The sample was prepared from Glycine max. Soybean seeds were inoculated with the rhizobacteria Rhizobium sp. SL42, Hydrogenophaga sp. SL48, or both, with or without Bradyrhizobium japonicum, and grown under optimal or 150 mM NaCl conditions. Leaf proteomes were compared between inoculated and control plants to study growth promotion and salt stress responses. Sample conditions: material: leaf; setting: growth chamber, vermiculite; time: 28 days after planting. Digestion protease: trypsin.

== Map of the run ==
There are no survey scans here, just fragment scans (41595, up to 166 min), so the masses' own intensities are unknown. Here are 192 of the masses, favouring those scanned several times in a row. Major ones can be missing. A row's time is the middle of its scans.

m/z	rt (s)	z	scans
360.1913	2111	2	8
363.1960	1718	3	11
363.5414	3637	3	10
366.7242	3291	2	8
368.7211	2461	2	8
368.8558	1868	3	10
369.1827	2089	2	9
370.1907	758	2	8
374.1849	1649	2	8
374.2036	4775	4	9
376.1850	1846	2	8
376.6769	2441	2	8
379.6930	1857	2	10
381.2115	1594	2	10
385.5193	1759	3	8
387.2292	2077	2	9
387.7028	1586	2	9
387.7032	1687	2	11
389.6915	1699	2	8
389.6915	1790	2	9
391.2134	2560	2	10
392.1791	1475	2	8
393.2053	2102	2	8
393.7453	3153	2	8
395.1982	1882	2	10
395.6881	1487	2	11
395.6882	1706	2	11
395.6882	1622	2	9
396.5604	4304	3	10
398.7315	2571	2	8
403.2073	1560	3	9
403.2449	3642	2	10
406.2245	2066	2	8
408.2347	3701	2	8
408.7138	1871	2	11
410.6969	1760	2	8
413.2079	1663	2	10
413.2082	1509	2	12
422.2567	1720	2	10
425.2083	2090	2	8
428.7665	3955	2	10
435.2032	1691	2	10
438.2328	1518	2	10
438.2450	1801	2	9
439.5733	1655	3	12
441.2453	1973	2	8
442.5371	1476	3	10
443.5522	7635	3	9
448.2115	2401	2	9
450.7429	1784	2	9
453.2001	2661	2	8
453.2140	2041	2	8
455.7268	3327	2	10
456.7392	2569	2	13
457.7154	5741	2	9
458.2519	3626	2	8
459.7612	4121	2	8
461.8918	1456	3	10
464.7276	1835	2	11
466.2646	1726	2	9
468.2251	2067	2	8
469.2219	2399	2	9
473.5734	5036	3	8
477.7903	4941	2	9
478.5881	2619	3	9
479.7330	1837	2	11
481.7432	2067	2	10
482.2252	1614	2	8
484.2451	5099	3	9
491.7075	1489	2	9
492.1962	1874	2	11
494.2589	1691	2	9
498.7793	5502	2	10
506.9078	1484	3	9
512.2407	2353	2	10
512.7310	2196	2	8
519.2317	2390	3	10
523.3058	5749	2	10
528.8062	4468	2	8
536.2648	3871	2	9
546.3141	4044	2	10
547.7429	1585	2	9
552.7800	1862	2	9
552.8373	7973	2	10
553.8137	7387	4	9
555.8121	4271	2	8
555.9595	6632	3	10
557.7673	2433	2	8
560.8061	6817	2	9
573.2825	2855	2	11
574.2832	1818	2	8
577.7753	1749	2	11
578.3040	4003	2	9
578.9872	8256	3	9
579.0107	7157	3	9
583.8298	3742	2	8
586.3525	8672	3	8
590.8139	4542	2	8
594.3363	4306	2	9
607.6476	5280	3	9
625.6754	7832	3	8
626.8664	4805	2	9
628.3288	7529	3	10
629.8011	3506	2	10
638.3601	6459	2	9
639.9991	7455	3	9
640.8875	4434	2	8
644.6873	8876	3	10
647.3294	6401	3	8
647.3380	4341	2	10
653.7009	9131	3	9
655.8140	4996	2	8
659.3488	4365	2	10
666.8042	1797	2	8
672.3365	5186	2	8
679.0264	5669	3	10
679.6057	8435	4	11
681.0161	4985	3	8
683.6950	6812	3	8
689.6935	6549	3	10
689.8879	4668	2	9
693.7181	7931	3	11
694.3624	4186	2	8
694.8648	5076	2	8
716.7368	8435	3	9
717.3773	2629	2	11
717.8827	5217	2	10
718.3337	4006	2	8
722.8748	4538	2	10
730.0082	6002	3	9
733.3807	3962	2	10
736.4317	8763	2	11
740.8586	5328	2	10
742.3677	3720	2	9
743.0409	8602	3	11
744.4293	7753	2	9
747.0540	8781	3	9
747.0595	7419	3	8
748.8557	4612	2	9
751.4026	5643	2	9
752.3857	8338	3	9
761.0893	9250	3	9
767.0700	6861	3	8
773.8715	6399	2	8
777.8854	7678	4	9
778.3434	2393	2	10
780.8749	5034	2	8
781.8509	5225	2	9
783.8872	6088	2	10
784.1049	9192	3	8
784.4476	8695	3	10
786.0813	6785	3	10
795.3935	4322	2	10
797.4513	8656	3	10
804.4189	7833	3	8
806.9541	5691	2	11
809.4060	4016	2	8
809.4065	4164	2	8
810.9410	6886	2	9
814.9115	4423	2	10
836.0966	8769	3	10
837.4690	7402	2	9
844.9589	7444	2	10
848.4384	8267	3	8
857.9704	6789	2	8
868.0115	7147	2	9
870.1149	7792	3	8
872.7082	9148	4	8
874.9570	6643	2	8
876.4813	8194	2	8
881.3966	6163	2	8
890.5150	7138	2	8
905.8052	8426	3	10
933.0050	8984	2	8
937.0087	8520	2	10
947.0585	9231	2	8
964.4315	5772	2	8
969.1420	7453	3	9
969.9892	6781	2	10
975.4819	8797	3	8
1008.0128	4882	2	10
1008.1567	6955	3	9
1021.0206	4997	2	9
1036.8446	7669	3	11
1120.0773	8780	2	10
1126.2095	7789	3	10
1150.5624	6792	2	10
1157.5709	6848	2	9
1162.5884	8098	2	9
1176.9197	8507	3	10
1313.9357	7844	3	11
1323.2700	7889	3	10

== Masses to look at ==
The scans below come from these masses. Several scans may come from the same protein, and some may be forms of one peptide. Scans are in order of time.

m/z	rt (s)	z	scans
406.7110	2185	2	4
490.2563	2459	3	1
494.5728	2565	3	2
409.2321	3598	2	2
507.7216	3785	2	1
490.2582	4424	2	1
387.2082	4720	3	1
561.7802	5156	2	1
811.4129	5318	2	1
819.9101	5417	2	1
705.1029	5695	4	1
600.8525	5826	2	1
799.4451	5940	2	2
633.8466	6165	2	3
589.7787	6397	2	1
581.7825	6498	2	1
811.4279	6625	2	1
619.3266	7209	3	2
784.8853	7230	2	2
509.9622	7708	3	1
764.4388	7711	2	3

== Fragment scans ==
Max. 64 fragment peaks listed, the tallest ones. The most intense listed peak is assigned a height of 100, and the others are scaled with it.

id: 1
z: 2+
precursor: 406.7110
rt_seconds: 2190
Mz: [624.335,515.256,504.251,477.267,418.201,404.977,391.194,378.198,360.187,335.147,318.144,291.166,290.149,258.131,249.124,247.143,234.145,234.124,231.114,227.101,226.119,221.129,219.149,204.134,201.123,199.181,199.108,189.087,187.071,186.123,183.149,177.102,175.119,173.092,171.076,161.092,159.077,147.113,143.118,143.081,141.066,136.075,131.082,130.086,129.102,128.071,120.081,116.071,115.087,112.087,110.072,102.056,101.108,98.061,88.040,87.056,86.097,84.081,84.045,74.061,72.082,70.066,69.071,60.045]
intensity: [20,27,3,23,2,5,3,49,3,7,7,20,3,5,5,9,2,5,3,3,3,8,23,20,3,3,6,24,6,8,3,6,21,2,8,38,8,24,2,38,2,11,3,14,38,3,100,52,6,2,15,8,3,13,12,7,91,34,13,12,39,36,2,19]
Peak labels: 147.113: y1+, 204.134: y2+, 291.166: y3+, 378.198: y4+, 477.267: y5+, 624.335: y6+, 189.087: b2+, 129.102: y1-H2O+, 130.086: y1-NH3+, 186.123: y2-H2O+, 360.187: y4-H2O+, 171.076: b2-H2O+, 318.144: b3-H2O+, 60.045: a1+, 161.092: a2+, 219.149: FV-CO internal, 221.129: TF-CO internal, 231.114: TF-H2O internal, 247.143: FV internal, 249.124: TF internal, 72.082: imm(V), 74.061: imm(T), 84.081: imm(K-NH3), 101.108: imm(K), 120.081: imm(F)
Top candidate: STFVSSGK
Match confidence: secure, 99%
Source protein: alpha-glucosidase (LOC100777498, I1MG74)

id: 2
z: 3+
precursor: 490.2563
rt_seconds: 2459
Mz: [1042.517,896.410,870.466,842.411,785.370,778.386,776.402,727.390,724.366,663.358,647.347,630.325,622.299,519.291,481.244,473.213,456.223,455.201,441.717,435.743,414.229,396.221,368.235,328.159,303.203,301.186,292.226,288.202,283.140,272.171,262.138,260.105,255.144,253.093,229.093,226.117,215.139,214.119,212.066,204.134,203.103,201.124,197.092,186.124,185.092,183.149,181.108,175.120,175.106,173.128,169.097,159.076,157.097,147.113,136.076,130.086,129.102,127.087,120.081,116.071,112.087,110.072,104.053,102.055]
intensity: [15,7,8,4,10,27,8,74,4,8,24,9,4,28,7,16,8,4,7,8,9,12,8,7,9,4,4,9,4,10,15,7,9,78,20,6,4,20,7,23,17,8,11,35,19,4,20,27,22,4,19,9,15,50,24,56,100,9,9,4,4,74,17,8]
Peak labels: 147.113: y1+, 262.138: y2+, 870.466: y7+, 435.743: y7++, 1042.517: y9+, 214.119: b2+, 328.159: b3+, 129.102: y1-H2O+, 130.086: y1-NH3+, 197.092: b2-NH3+, 186.124: a2+, 112.087: imm(R-NH3)
Top candidate: VNNVGDQRPINDK
Match confidence: secure, 99%
Source protein: a variant or close relative of alpha-glucosidase (LOC100777498, I1MG74)

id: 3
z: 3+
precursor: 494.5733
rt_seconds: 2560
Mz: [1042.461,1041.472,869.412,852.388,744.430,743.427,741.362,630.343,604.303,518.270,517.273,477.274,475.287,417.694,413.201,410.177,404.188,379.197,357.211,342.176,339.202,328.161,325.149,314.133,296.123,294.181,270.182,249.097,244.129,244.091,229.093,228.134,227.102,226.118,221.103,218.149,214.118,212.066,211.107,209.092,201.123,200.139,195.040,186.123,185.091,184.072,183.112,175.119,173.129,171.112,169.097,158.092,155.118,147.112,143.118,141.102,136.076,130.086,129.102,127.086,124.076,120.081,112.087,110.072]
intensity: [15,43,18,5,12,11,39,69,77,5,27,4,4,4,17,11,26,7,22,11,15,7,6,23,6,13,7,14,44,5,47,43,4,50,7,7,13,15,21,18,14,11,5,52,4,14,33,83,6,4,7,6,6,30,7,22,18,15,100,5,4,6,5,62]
Peak labels: 175.119: y1+, 404.188: y3+, 517.273: y4+, 604.303: y5+, 869.412: y7+, 1041.472: y9+, 228.134: b2+, 342.176: b3+, 158.092: y1-NH3+, 852.388: y7-NH3+, 211.107: b2-NH3+, 325.149: b3-NH3+, 200.139: a2+, 741.362: prec++, 328.161: NNV internal, 110.072: imm(H), 112.087: imm(R-NH3)
Top candidate: INNVGDQHSINDR
Match confidence: secure, 99%
Source protein: alpha-glucosidase (LOC100777498, I1MG74)

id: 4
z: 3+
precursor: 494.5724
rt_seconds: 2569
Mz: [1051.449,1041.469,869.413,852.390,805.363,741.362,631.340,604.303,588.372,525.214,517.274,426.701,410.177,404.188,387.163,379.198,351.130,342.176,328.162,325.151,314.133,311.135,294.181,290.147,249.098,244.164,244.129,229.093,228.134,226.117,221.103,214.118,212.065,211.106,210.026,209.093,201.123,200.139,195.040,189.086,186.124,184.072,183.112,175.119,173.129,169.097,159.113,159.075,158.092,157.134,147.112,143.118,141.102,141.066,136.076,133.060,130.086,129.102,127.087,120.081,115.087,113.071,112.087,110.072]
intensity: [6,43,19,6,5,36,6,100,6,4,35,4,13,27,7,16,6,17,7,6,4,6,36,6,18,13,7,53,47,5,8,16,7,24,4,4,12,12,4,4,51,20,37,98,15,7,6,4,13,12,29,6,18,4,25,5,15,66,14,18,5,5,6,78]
The same precursor as scan 3 and at about the same time. The peaks in common include scan 3's b2+, b3+, y1+, y3+, y4+, y5+, y7+ and y9+.
Peak labels: 175.119: y1+, 290.147: y2+, 404.188: y3+, 517.274: y4+, 604.303: y5+, 869.413: y7+, 1041.469: y9+, 228.134: b2+, 342.176: b3+, 158.092: y1-NH3+, 387.163: y3-NH3+, 852.390: y7-NH3+, 426.701: y7-NH3++, 211.106: b2-NH3+, 325.151: b3-NH3+, 200.139: a2+, 741.362: prec++, 173.129: SI-CO internal, 183.112: SI-H2O internal, 186.124: NV-CO internal, 201.123: SI internal, 214.118: NV internal, 229.093: NN internal, 328.162: NNV internal, 110.072: imm(H), 112.087: imm(R-NH3)
Top candidate: INNVGDQHSINDR
Match confidence: secure, 99%
Source protein: alpha-glucosidase (LOC100777498, I1MG74)

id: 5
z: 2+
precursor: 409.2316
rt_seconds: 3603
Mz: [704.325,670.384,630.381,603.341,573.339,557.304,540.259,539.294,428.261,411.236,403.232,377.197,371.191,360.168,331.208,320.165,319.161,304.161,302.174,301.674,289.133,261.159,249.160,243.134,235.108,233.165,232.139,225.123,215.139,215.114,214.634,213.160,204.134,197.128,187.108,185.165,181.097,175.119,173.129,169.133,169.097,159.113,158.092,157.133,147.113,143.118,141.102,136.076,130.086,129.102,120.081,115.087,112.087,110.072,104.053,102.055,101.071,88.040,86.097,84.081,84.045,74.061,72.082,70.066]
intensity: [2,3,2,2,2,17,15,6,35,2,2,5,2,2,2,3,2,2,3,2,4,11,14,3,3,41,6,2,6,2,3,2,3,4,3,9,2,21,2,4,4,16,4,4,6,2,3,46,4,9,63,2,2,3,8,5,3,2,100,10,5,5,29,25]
Peak labels: 175.119: y1+, 232.139: y2+, 331.208: y3+, 428.261: y4+, 214.634: y4++, 557.304: y5+, 670.384: y6+, 261.159: b2+, 158.092: y1-NH3+, 215.114: y2-NH3+, 411.236: y4-NH3+, 539.294: y5-H2O+, 233.165: a2+, 169.133: PV-CO internal, 197.128: PV internal, 215.139: LE-CO internal, 225.123: LE-H2O internal, 243.134: LE internal, 70.066: imm(P), 72.082: imm(V), 84.045: imm(E-H2O), 86.097: imm(L/I), 102.055: imm(E), 112.087: imm(R-NH3), 120.081: imm(F)
Top candidate: FLEPVGR
Match confidence: secure, 99%
Source protein: Uncharacterized protein (LOC100819290, I1NAC6)

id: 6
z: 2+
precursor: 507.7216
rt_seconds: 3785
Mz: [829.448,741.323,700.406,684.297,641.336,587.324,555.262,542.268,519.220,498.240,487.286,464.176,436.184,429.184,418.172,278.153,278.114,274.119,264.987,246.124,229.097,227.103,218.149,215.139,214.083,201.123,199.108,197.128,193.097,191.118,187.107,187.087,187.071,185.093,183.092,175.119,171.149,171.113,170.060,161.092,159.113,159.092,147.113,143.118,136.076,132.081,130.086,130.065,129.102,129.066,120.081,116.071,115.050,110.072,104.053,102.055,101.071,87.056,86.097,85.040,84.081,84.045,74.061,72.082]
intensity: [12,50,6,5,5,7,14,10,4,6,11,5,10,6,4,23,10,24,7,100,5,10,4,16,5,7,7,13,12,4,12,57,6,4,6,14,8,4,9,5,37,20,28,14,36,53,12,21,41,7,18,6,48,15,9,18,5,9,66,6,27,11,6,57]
Peak labels: 147.113: y1+, 278.153: y2+, 498.240: y4+, 555.262: y5+, 684.297: y6+, 741.323: y7+, 274.119: b2+, 129.102: y1-H2O+, 130.086: y1-NH3+, 246.124: a2+, 278.114: GGY internal, 84.045: imm(E-H2O), 84.081: imm(K-NH3), 102.055: imm(E), 104.053: imm(M), 136.076: imm(Y), 159.092: imm(W)
Top candidate: SWGEGGYMK
Match confidence: secure, 99%
Source protein: Cysteine proteinase (LOC100803704, I1KLT2)

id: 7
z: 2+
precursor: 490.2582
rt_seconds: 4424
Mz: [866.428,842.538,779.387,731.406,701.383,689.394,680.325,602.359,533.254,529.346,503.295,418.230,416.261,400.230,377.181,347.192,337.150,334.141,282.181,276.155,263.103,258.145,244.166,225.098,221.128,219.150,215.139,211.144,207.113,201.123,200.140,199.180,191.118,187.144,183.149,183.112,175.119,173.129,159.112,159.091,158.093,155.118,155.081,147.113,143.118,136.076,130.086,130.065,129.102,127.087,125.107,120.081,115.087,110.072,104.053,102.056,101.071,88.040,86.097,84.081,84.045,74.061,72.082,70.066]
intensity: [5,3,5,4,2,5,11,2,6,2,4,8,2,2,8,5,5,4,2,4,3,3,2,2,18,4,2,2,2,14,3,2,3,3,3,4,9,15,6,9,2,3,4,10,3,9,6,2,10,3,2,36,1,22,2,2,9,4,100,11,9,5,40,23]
Peak labels: 147.113: y1+, 276.155: y2+, 347.192: y3+, 418.230: y4+, 533.254: y5+, 680.325: y6+, 779.387: y7+, 866.428: y8+, 201.123: b2+, 129.102: y1-H2O+, 130.086: y1-NH3+, 258.145: y2-H2O+, 183.112: b2-H2O+, 282.181: b3-H2O+, 173.129: a2+, 263.103: FD internal, 334.141: FDA internal, 72.082: imm(V), 84.045: imm(E-H2O), 84.081: imm(K-NH3), 86.097: imm(L/I), 88.040: imm(D), 102.056: imm(E), 120.081: imm(F)
Top candidate: LSVFDAAEK
Match confidence: secure, 99%
Source protein: Aconitate hydratase (LOC100811955, I1LI48)

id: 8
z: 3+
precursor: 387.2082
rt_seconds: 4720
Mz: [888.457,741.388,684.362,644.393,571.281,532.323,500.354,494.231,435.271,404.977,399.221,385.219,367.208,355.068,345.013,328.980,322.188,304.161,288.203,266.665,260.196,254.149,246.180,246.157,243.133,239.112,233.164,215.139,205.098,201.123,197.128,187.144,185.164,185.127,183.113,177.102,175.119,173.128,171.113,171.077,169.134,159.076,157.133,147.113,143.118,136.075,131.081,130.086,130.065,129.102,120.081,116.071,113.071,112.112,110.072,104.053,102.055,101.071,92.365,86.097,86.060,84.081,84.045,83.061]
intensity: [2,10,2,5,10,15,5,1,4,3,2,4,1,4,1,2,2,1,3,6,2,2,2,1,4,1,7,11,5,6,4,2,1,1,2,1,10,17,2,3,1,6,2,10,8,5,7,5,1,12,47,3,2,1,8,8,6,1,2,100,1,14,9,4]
Peak labels: 147.113: y1+, 385.219: y3+, 571.281: y5+, 684.362: y6+, 741.388: y7+, 888.457: y8+, 159.076: b2+, 129.102: y1-H2O+, 130.086: y1-NH3+, 116.071: y2-NH3++, 367.208: y3-H2O+, 254.149: b3-H2O+, 131.081: a2+, 143.118: GL-CO internal, 171.113: GL internal, 173.128: SL-CO internal, 177.102: FG-CO internal, 183.113: SL-H2O internal, 201.123: SL internal, 205.098: FG internal, 239.112: HT internal, 84.045: imm(E-H2O), 84.081: imm(K-NH3), 86.097: imm(L/I), 102.055: imm(E), 110.072: imm(H), 120.081: imm(F)
Top candidate: ASLFGLGEHTK
Match confidence: secure, 99%
Source protein: alpha-glucosidase (LOC100777498, I1MG74)

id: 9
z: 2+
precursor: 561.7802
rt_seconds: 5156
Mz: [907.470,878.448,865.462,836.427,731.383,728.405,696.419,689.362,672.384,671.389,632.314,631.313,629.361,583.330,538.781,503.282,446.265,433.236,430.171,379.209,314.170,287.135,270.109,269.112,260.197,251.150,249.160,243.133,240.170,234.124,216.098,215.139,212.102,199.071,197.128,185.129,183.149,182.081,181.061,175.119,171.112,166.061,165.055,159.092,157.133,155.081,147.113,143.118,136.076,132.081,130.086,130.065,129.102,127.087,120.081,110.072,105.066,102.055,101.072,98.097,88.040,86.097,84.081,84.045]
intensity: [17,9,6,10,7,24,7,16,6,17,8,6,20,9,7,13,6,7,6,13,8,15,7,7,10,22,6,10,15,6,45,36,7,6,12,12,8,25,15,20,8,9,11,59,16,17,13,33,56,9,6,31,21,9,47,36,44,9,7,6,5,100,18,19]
Peak labels: 147.113: y1+, 260.197: y2+, 446.265: y4+, 503.282: y5+, 689.362: y6+, 836.427: y7+, 907.470: y8+, 216.098: b2+, 287.135: b3+, 129.102: y1-H2O+, 130.086: y1-NH3+, 199.071: b2-NH3+, 270.109: b3-NH3+, 430.171: WGGE internal, 84.045: imm(E-H2O), 84.081: imm(K-NH3), 86.097: imm(L/I), 101.072: imm(Q), 102.055: imm(E), 120.081: imm(F), 159.092: imm(W)
Top candidate: SQAFWGGEIK
Match confidence: secure, 99%
Source protein: a variant or close relative of alpha-glucosidase (LOC100777498, I1MG74)

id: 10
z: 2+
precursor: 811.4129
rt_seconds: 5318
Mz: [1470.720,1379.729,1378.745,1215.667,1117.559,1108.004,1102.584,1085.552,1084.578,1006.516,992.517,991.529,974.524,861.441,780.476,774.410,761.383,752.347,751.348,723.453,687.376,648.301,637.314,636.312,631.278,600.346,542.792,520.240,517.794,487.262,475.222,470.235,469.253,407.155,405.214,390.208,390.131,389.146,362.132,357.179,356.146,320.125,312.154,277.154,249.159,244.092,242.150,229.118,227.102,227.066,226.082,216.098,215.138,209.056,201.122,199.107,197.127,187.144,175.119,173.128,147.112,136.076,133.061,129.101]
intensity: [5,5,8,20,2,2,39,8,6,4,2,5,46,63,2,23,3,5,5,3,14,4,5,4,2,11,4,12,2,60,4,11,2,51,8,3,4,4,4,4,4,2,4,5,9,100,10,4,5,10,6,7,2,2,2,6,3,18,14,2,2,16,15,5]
Peak labels: 175.119: y1+, 390.208: y3+, 487.262: y4+, 600.346: y5+, 687.376: y6+, 774.410: y7+, 861.441: y8+, 974.524: y9+, 1102.584: y10+, 1215.667: y11+, 244.092: b2+, 407.155: b3+, 520.240: b4+, 648.301: b5+, 761.383: b6+, 469.253: y4-H2O+, 470.235: y4-NH3+, 1084.578: y10-H2O+, 1085.552: y10-NH3+, 542.792: y10-H2O++, 226.082: b2-H2O+, 227.066: b2-NH3+, 389.146: b3-H2O+, 390.131: b3-NH3+, 631.278: b5-NH3+, 1117.559: b10-H2O+, 216.098: a2+, 173.128: LS-CO internal, 201.122: LS internal, 242.150: LQ internal, 249.159: YL-CO internal, 277.154: YL internal, 405.214: QYL internal, 136.076: imm(Y)
Top candidate: DQYLQLSSSLPSQR
Match confidence: secure, 99%
Source protein: alpha-glucosidase (LOC100777498, I1MG74)

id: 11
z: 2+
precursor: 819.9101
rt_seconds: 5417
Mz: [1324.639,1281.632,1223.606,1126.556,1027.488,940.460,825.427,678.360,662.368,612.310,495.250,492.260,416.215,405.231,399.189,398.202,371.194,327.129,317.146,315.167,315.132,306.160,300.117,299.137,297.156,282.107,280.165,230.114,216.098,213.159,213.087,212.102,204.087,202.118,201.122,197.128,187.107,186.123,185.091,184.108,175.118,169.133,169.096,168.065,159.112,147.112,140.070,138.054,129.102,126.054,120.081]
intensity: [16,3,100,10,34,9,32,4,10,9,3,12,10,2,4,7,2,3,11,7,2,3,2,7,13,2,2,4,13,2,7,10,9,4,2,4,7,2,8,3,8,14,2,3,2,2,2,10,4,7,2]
Peak labels: 175.118: y1+, 306.160: y2+, 405.231: y3+, 492.260: y4+, 662.368: y6+, 825.427: y7+, 940.460: y8+, 1027.488: y9+, 1126.556: y10+, 1223.606: y11+, 612.310: y11++, 1324.639: y12+, 187.107: b2+, 315.167: b3+, 416.215: b4+, 169.096: b2-H2O+, 297.156: b3-H2O+, 398.202: b4-H2O+, 399.189: b4-NH3+, 495.250: b5-H2O+, 159.112: a2+, 169.133: PV-CO internal, 197.128: PV internal, 201.122: IS internal, 202.118: QT-CO internal, 212.102: QT-H2O internal, 216.098: SQ internal, 230.114: QT internal, 299.137: SQT-H2O internal, 317.146: SQT internal
Top candidate: VSQTPVSDYGISVMR
Match confidence: secure, 99%
Source protein: Uncharacterized protein (LOC100819290, I1NAC6)

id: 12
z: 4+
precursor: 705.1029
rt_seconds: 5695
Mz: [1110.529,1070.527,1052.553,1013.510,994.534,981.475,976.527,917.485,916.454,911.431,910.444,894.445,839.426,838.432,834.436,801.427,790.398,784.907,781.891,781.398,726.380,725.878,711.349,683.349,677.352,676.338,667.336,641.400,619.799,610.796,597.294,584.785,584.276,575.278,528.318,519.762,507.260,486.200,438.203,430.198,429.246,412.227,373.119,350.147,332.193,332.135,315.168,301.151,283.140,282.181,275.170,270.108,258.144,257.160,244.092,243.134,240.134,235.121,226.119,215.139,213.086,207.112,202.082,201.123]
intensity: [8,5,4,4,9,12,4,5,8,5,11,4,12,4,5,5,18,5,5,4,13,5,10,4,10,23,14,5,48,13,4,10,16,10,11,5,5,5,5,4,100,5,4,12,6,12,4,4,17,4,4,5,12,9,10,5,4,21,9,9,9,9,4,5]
Peak labels: 275.170: y2+, 332.193: y3+, 429.246: y4+, 528.318: y5+, 641.400: y6+, 801.427: y7+, 916.454: y8+, 1013.510: y9+, 507.260: y9++, 1070.527: y10+, 235.121: b2+, 350.147: b3+, 519.762: b11++, 584.276: b12++, 619.799: b13++, 676.338: b14++, 725.878: b15++, 790.398: b16++, 257.160: y2-H2O+, 258.144: y2-NH3+, 315.168: y3-NH3+, 412.227: y4-NH3+, 781.891: y15-NH3++, 332.135: b3-H2O+, 575.278: b12-H2O++, 610.796: b13-H2O++, 667.336: b14-H2O++, 781.398: b16-H2O++, 213.086: PD internal, 226.119: PAG internal, 270.108: GPD internal, 283.140: PGQ internal, 373.119: PDC(cam) internal, 486.200: PDC(cam)L internal
Top candidate: HPDPIGGGLGHEAIVEPAGPDC(cam)LVPGQK
Match confidence: secure, 99%
Source protein: Uncharacterized protein (LOC100819290, I1NAC6)

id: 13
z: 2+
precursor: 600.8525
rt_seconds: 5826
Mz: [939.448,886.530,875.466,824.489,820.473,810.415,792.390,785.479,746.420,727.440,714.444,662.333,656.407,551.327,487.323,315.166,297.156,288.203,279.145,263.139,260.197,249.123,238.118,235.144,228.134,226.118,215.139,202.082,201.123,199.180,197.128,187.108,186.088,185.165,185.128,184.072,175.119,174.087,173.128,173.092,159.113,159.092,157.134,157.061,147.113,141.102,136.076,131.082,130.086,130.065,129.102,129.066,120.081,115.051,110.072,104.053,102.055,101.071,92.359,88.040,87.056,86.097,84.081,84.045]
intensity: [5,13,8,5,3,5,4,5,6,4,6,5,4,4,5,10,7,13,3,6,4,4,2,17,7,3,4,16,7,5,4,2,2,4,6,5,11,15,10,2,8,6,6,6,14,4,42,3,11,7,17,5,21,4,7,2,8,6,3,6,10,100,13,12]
Peak labels: 147.113: y1+, 260.197: y2+, 487.323: y4+, 714.444: y6+, 785.479: y7+, 886.530: y8+, 202.082: b2+, 315.166: b3+, 129.102: y1-H2O+, 130.086: y1-NH3+, 184.072: b2-H2O+, 297.156: b3-H2O+, 810.415: b8-H2O+, 87.056: a1+, 174.087: a2+, 84.081: imm(K-NH3), 86.097: imm(L/I)
Top candidate: NSLTANLNLIK
Match confidence: secure, 99%
Source protein: a variant or close relative of alpha-glucosidase (LOC100777498, I1MG74)

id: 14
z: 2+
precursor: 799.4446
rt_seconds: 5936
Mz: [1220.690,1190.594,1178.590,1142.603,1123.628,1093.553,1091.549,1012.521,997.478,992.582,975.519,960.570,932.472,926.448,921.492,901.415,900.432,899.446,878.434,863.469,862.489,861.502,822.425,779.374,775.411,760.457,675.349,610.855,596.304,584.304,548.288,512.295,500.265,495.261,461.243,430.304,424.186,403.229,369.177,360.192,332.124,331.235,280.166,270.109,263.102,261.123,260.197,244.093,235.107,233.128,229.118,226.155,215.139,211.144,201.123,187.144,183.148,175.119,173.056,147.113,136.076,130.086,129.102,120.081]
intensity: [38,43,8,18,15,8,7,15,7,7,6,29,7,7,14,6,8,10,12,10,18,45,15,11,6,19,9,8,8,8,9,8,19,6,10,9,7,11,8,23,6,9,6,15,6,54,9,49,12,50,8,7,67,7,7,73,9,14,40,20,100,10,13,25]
Peak labels: 147.113: y1+, 260.197: y2+, 331.235: y3+, 430.304: y4+, 760.457: y8+, 861.502: y9+, 960.570: y10+, 1123.628: y11+, 1220.690: y12+, 610.855: y12++, 215.139: b2+, 129.102: y1-H2O+, 130.086: y1-NH3+, 360.192: b3-H2O+, 187.144: a2+, 201.123: VT internal, 233.128: YP-CO internal, 261.123: YP internal, 424.186: YPY internal, 461.243: PYVT internal, 136.076: imm(Y)
Top candidate: TLYPYVTGSSVVAIK
Match confidence: secure, 99%
Source protein: Proteasome subunit beta (C6SWQ4)

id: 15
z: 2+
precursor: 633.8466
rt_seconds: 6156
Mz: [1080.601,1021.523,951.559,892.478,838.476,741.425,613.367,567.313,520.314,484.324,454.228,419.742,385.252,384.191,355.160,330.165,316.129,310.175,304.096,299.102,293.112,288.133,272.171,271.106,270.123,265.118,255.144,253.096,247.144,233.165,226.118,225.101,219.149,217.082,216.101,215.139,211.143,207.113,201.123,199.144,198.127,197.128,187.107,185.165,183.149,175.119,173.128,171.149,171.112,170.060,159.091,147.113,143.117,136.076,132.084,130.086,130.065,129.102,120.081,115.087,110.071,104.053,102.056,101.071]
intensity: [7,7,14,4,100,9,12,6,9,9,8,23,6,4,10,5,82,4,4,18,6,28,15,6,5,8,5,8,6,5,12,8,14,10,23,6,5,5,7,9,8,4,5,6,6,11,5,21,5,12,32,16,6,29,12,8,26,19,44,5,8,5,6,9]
Peak labels: 175.119: y1+, 272.171: y2+, 385.252: y3+, 484.324: y4+, 613.367: y5+, 741.425: y6+, 838.476: y7+, 419.742: y7++, 951.559: y8+, 1080.601: y9+, 316.129: b2+, 255.144: y2-NH3+, 288.133: a2+, 183.149: IP-CO internal, 211.143: IP internal, 226.118: PQ internal, 355.160: PQE internal, 454.228: PQEV internal, 567.313: PQEVI internal, 101.071: imm(Q), 102.056: imm(E), 159.091: imm(W)
Top candidate: WEIPQEVIPR
Match confidence: secure, 99%
Source protein: alpha-glucosidase (LOC100777498, I1MG74)

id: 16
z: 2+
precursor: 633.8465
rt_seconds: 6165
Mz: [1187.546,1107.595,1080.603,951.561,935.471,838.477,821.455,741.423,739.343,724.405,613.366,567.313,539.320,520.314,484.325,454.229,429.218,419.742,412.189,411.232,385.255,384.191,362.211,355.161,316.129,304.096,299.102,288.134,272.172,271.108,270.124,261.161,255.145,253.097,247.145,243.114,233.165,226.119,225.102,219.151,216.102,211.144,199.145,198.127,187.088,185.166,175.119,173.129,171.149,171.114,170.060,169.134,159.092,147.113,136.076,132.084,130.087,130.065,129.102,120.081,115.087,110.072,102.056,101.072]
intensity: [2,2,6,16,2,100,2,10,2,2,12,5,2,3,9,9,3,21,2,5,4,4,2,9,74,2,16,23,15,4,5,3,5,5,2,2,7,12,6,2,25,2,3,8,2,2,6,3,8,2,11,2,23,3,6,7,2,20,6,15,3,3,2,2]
Same precursor as scan 15 and at about the same time. Shared peaks include that scan's y3+, y4+, y5+, y6+, y7+, y7++, y8+ and y9+.
Peak labels: 175.119: y1+, 272.172: y2+, 385.255: y3+, 484.325: y4+, 613.366: y5+, 741.423: y6+, 838.477: y7+, 419.742: y7++, 951.561: y8+, 1080.603: y9+, 316.129: b2+, 255.145: y2-NH3+, 724.405: y6-NH3+, 362.211: y6-H2O++, 821.455: y7-NH3+, 411.232: y7-NH3++, 288.134: a2+, 211.144: IP internal, 226.119: PQ internal, 355.161: PQE internal, 454.229: PQEV internal, 567.313: PQEVI internal, 101.072: imm(Q), 102.056: imm(E), 159.092: imm(W)
Top candidate: WEIPQEVIPR
Match confidence: secure, 99%
Source protein: alpha-glucosidase (LOC100777498, I1MG74)

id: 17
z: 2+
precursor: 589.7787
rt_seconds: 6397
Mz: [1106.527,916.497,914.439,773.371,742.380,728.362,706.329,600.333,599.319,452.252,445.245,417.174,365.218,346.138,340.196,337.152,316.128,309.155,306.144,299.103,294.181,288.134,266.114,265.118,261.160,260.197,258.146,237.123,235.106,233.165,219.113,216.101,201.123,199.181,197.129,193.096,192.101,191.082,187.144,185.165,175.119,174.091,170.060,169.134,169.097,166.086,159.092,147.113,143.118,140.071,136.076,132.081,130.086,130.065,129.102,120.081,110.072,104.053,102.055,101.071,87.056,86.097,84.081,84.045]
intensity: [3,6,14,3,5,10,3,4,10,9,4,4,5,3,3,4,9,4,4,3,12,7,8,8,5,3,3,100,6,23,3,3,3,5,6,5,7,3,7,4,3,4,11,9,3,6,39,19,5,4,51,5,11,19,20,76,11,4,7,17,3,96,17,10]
Peak labels: 147.113: y1+, 294.181: y2+, 365.218: y3+, 452.252: y4+, 599.319: y5+, 728.362: y6+, 914.439: y7+, 265.118: b2+, 129.102: y1-H2O+, 130.086: y1-NH3+, 237.123: a2+, 219.113: AF internal, 235.106: FS internal, 288.134: WE-CO internal, 306.144: FSA internal, 316.128: WE internal, 84.045: imm(E-H2O), 84.081: imm(K-NH3), 102.055: imm(E), 120.081: imm(F), 136.076: imm(Y), 159.092: imm(W)
Top candidate: TYWEFSAFK
Match confidence: secure, 99%
Source protein: a variant or close relative of Proteasome subunit beta (C6SWQ4)

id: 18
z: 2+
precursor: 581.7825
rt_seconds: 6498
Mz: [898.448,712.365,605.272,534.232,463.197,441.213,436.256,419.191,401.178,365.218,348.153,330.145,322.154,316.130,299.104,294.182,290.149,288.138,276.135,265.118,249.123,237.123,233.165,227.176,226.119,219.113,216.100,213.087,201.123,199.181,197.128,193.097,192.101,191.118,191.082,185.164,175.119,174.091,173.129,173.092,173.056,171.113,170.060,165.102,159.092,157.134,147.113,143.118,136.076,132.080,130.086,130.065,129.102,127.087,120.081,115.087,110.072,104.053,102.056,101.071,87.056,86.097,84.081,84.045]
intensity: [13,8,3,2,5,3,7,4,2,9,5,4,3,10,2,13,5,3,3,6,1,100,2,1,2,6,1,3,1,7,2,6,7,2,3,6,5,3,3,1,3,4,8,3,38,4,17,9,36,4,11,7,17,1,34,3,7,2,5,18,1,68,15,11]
Peak labels: 147.113: y1+, 294.182: y2+, 365.218: y3+, 436.256: y4+, 712.365: y6+, 898.448: y7+, 265.118: b2+, 129.102: y1-H2O+, 130.086: y1-NH3+, 441.213: y7-NH3++, 237.123: a2+, 191.118: FA-CO internal, 219.113: FA internal, 290.149: FAA internal, 316.130: WE internal, 330.145: EFA-H2O internal, 348.153: EFA internal, 419.191: EFAA internal, 463.197: WEF internal, 534.232: WEFA internal, 84.045: imm(E-H2O), 84.081: imm(K-NH3), 102.056: imm(E), 120.081: imm(F), 136.076: imm(Y), 159.092: imm(W)
Top candidate: TYWEFAAFK
Match confidence: secure, 99%
Source protein: Proteasome subunit beta (C6SWQ4)

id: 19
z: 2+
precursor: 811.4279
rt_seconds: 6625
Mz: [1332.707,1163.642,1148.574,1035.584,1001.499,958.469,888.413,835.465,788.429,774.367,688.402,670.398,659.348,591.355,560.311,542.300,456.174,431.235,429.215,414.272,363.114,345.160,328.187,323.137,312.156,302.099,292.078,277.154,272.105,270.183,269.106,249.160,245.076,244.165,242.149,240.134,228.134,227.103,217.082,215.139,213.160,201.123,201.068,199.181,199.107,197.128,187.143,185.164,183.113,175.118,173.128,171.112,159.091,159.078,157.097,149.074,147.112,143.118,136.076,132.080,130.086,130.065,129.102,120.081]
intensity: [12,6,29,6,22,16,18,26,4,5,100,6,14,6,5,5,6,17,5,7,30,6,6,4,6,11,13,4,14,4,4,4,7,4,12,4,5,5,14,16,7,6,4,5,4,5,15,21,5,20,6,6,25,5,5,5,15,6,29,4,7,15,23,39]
Peak labels: 147.112: y1+, 591.355: y5+, 688.402: y6+, 835.465: y7+, 1035.584: y9+, 1163.642: y11+, 215.139: b2+, 129.102: y1-H2O+, 130.086: y1-NH3+, 670.398: y6-H2O+, 197.128: b2-H2O+, 312.156: b3-H2O+, 187.143: a2+, 302.099: DEG internal, 429.215: PPFS internal, 542.300: PPFSL internal, 120.081: imm(F)
Top candidate: ITDEGATVFPPFSLK
Match confidence: secure, 99%
Source protein: Proteasome subunit beta (C6SWQ4)
Probably mixed in: MC(cam)ALFINDLDAGAGR, charge 2, m/z 812.38; its peaks: 175.118: y1+, 292.078: b2+, 363.114: b3+, 431.235: y5+, 659.348: y7+, 774.367: y8+, 888.413: y9+, 1001.499: y10+, 1148.574: y11+

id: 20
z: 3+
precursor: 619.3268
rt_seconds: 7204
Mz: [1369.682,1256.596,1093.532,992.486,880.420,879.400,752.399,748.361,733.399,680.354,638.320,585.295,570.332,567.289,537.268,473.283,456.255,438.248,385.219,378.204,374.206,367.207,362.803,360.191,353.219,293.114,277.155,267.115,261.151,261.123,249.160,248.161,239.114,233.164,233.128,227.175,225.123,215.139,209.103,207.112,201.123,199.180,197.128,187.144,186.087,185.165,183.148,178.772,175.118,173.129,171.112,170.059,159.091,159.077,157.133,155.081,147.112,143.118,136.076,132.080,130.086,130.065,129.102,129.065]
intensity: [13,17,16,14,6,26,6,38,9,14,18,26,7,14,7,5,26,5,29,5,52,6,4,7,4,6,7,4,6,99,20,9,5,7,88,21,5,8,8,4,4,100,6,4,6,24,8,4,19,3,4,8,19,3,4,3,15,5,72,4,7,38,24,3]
Peak labels: 147.112: y1+, 248.161: y2+, 385.219: y3+, 456.255: y4+, 585.295: y5+, 748.361: y6+, 879.400: y7+, 992.486: y8+, 1093.532: y9+, 1256.596: y10+, 1369.682: y11+, 227.175: b2+, 129.102: y1-H2O+, 130.086: y1-NH3+, 367.207: y3-H2O+, 438.248: y4-H2O+, 567.289: y5-H2O+, 199.180: a2+, 187.144: TL-CO internal, 197.128: TL-H2O internal, 209.103: AH internal, 215.139: TL internal, 233.128: PY-CO internal, 239.114: HT internal, 249.160: YL-CO internal, 261.123: PY internal, 277.155: YL internal, 293.114: YE internal, 360.191: LYT-H2O internal, 374.206: LPY internal, 378.204: LYT internal, 537.268: PYLY internal, 638.320: PYLYT internal, 136.076: imm(Y)
Top candidate: LLPYLYTLMYEAHTK
Match confidence: secure, 99%
Source protein: alpha-glucosidase (LOC100777498, I1MG74)

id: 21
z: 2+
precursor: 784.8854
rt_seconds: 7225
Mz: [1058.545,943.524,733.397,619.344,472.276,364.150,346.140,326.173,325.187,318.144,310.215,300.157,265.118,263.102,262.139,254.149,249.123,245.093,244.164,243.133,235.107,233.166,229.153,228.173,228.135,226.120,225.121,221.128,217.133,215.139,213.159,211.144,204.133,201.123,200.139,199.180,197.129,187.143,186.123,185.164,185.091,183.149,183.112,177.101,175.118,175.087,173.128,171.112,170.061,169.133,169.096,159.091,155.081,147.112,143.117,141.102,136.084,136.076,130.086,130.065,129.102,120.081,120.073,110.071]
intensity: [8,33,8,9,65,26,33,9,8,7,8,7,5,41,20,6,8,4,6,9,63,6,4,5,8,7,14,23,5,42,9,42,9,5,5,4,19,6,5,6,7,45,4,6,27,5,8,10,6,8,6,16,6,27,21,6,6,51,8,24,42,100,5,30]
Peak labels: 147.112: y1+, 262.139: y2+, 472.276: y4+, 619.344: y5+, 943.524: y8+, 1058.545: y9+, 263.102: b2+, 364.150: b3+, 129.102: y1-H2O+, 130.086: y1-NH3+, 245.093: b2-H2O+, 346.140: b3-H2O+, 235.107: a2+, 183.149: PI-CO internal, 200.139: IN-CO internal, 211.144: PI internal, 221.128: FT-CO internal, 228.135: IN internal, 249.123: FT internal, 325.187: PIN internal, 326.173: DPI internal, 120.081: imm(F)
Top candidate: DFTFDPINFPLDK
Match confidence: secure, 99%
Source protein: alpha-glucosidase (LOC100777498, I1MG74)

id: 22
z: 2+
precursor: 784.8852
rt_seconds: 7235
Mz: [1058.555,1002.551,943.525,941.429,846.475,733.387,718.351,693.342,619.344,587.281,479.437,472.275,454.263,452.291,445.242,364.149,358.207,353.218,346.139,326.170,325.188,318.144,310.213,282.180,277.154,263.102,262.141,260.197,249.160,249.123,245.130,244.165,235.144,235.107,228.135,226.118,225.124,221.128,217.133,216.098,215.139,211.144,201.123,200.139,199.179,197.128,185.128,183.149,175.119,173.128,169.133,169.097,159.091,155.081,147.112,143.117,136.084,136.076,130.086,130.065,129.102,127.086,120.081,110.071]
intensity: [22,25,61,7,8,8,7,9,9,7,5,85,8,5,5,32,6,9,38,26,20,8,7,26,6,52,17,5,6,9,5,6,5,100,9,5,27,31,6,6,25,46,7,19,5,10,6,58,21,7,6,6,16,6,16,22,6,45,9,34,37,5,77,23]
The same precursor as scan 21 and at about the same time. The peaks in common include scan 21's b2+, b3+, y1+, y2+, y4+, y5+, y8+ and y9+.
Peak labels: 147.112: y1+, 262.141: y2+, 472.275: y4+, 619.344: y5+, 733.387: y6+, 846.475: y7+, 943.525: y8+, 1058.555: y9+, 263.102: b2+, 364.149: b3+, 129.102: y1-H2O+, 130.086: y1-NH3+, 454.263: y4-H2O+, 346.139: b3-H2O+, 235.107: a2+, 183.149: PI-CO internal, 200.139: IN-CO internal, 211.144: PI internal, 217.133: FP-CO internal, 221.128: FT-CO internal, 228.135: IN internal, 245.130: FP internal, 249.123: FT internal, 325.188: PIN internal, 326.170: DPI internal, 120.081: imm(F)
Top candidate: DFTFDPINFPLDK
Match confidence: secure, 99%
Source protein: alpha-glucosidase (LOC100777498, I1MG74)

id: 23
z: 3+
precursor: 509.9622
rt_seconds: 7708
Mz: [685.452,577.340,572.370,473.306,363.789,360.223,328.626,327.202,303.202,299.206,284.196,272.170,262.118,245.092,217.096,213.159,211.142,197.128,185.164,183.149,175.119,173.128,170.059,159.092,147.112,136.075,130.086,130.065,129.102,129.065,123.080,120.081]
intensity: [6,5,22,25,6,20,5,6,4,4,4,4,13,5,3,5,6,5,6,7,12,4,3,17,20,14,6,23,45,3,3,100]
Peak labels: 147.112: y1+, 303.202: y3+, 360.223: y4+, 473.306: y5+, 572.370: y6+, 685.452: y7+, 262.118: b2+, 129.102: y1-H2O+, 130.086: y1-NH3+, 245.092: b2-NH3+, 183.149: PL-CO internal, 185.164: LV-CO internal, 211.142: PL internal, 213.159: LV internal, 284.196: ALV internal, 327.202: VLGG internal, 120.081: imm(F), 159.092: imm(W)
Top candidate: FNPLWNALVLGGVK
Match confidence: secure, 99%
Source protein: Proteasome subunit beta (C6SWQ4)

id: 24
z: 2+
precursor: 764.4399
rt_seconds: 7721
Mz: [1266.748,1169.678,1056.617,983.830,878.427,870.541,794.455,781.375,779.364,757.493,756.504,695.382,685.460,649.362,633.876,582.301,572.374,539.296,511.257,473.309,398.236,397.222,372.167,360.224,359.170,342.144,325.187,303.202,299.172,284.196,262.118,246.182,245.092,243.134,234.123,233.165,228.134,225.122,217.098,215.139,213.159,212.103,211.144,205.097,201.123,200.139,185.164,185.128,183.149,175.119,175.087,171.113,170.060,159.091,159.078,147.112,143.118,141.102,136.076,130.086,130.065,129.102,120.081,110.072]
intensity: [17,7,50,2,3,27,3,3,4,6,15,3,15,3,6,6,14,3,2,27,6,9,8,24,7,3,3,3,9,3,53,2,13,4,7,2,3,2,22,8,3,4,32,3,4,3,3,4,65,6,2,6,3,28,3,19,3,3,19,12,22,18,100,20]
Same neutral mass as scan 23, at another charge and at about the same time. Recurring here: that scan's b2+, y1+, y3+, y4+, y5+, y6+ and y7+.
Peak labels: 147.112: y1+, 246.182: y2+, 303.202: y3+, 360.224: y4+, 473.309: y5+, 572.374: y6+, 685.460: y7+, 756.504: y8+, 870.541: y9+, 1056.617: y10+, 1266.748: y12+, 633.876: y12++, 262.118: b2+, 359.170: b3+, 129.102: y1-H2O+, 130.086: y1-NH3+, 245.092: b2-NH3+, 342.144: b3-NH3+, 234.123: a2+, 143.118: LG-CO internal, 171.113: LG internal, 183.149: PL-CO internal, 185.128: AL internal, 185.164: LV-CO internal, 211.144: PL internal, 212.103: NP internal, 213.159: LV internal, 228.134: LGG internal, 284.196: ALV internal, 299.172: NAL internal, 325.187: NPL internal, 372.167: WNA internal, 397.222: PLW internal, 398.236: NALV internal, 582.301: PLWNA internal, 695.382: PLWNAL internal, 120.081: imm(F), 159.091: imm(W)
Top candidate: FNPLWNALVLGGVK
Match confidence: secure, 99%
Source protein: Proteasome subunit beta (C6SWQ4)

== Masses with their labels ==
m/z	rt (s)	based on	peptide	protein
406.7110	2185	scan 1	STFVSSGK	alpha-glucosidase (I1MG74)
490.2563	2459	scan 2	VNNVGDQRPINDK	a variant or close relative of alpha-glucosidase (I1MG74)
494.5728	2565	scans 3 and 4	INNVGDQHSINDR	alpha-glucosidase (I1MG74)
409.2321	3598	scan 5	FLEPVGR	Uncharacterized protein (I1NAC6)
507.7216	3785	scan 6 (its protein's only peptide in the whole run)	SWGEGGYMK	Cysteine proteinase (I1KLT2) (rests on one peptide)
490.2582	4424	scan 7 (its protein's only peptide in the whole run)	LSVFDAAEK	Aconitate hydratase (I1LI48) (rests on one peptide)
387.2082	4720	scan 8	ASLFGLGEHTK	alpha-glucosidase (I1MG74)
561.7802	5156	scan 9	SQAFWGGEIK	a variant or close relative of alpha-glucosidase (I1MG74)
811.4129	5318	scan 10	DQYLQLSSSLPSQR	alpha-glucosidase (I1MG74)
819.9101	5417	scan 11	VSQTPVSDYGISVMR	Uncharacterized protein (I1NAC6)
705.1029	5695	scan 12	HPDPIGGGLGHEAIVEPAGPDC(cam)LVPGQK	Uncharacterized protein (I1NAC6)
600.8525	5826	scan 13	NSLTANLNLIK	a variant or close relative of alpha-glucosidase (I1MG74)
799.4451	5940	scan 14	TLYPYVTGSSVVAIK	Proteasome subunit beta (C6SWQ4)
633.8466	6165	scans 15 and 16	WEIPQEVIPR	alpha-glucosidase (I1MG74)
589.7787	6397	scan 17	TYWEFSAFK	a variant or close relative of Proteasome subunit beta (C6SWQ4)
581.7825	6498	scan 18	TYWEFAAFK	Proteasome subunit beta (C6SWQ4)
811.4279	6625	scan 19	ITDEGATVFPPFSLK	Proteasome subunit beta (C6SWQ4)
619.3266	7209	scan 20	LLPYLYTLMYEAHTK	alpha-glucosidase (I1MG74)
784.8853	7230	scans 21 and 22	DFTFDPINFPLDK	alpha-glucosidase (I1MG74)
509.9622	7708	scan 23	FNPLWNALVLGGVK	Proteasome subunit beta (C6SWQ4)
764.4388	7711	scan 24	FNPLWNALVLGGVK	Proteasome subunit beta (C6SWQ4)

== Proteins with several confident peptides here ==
- Scans 1, 2, 3, 4, 8, 9, 10, 13, 15, 16, 20, 21 and 22: 10 peptides of alpha-glucosidase (LOC100777498, I1MG74) or of its close relatives.
- Scans 5, 11 and 12: 3 peptides of Uncharacterized protein (LOC100819290, I1NAC6). These scans cover residues 34-76 and 95-101 of its 130 residues.
- Scans 14, 17, 18, 19, 23 and 24: 5 peptides of Proteasome subunit beta (C6SWQ4) or of its close relatives.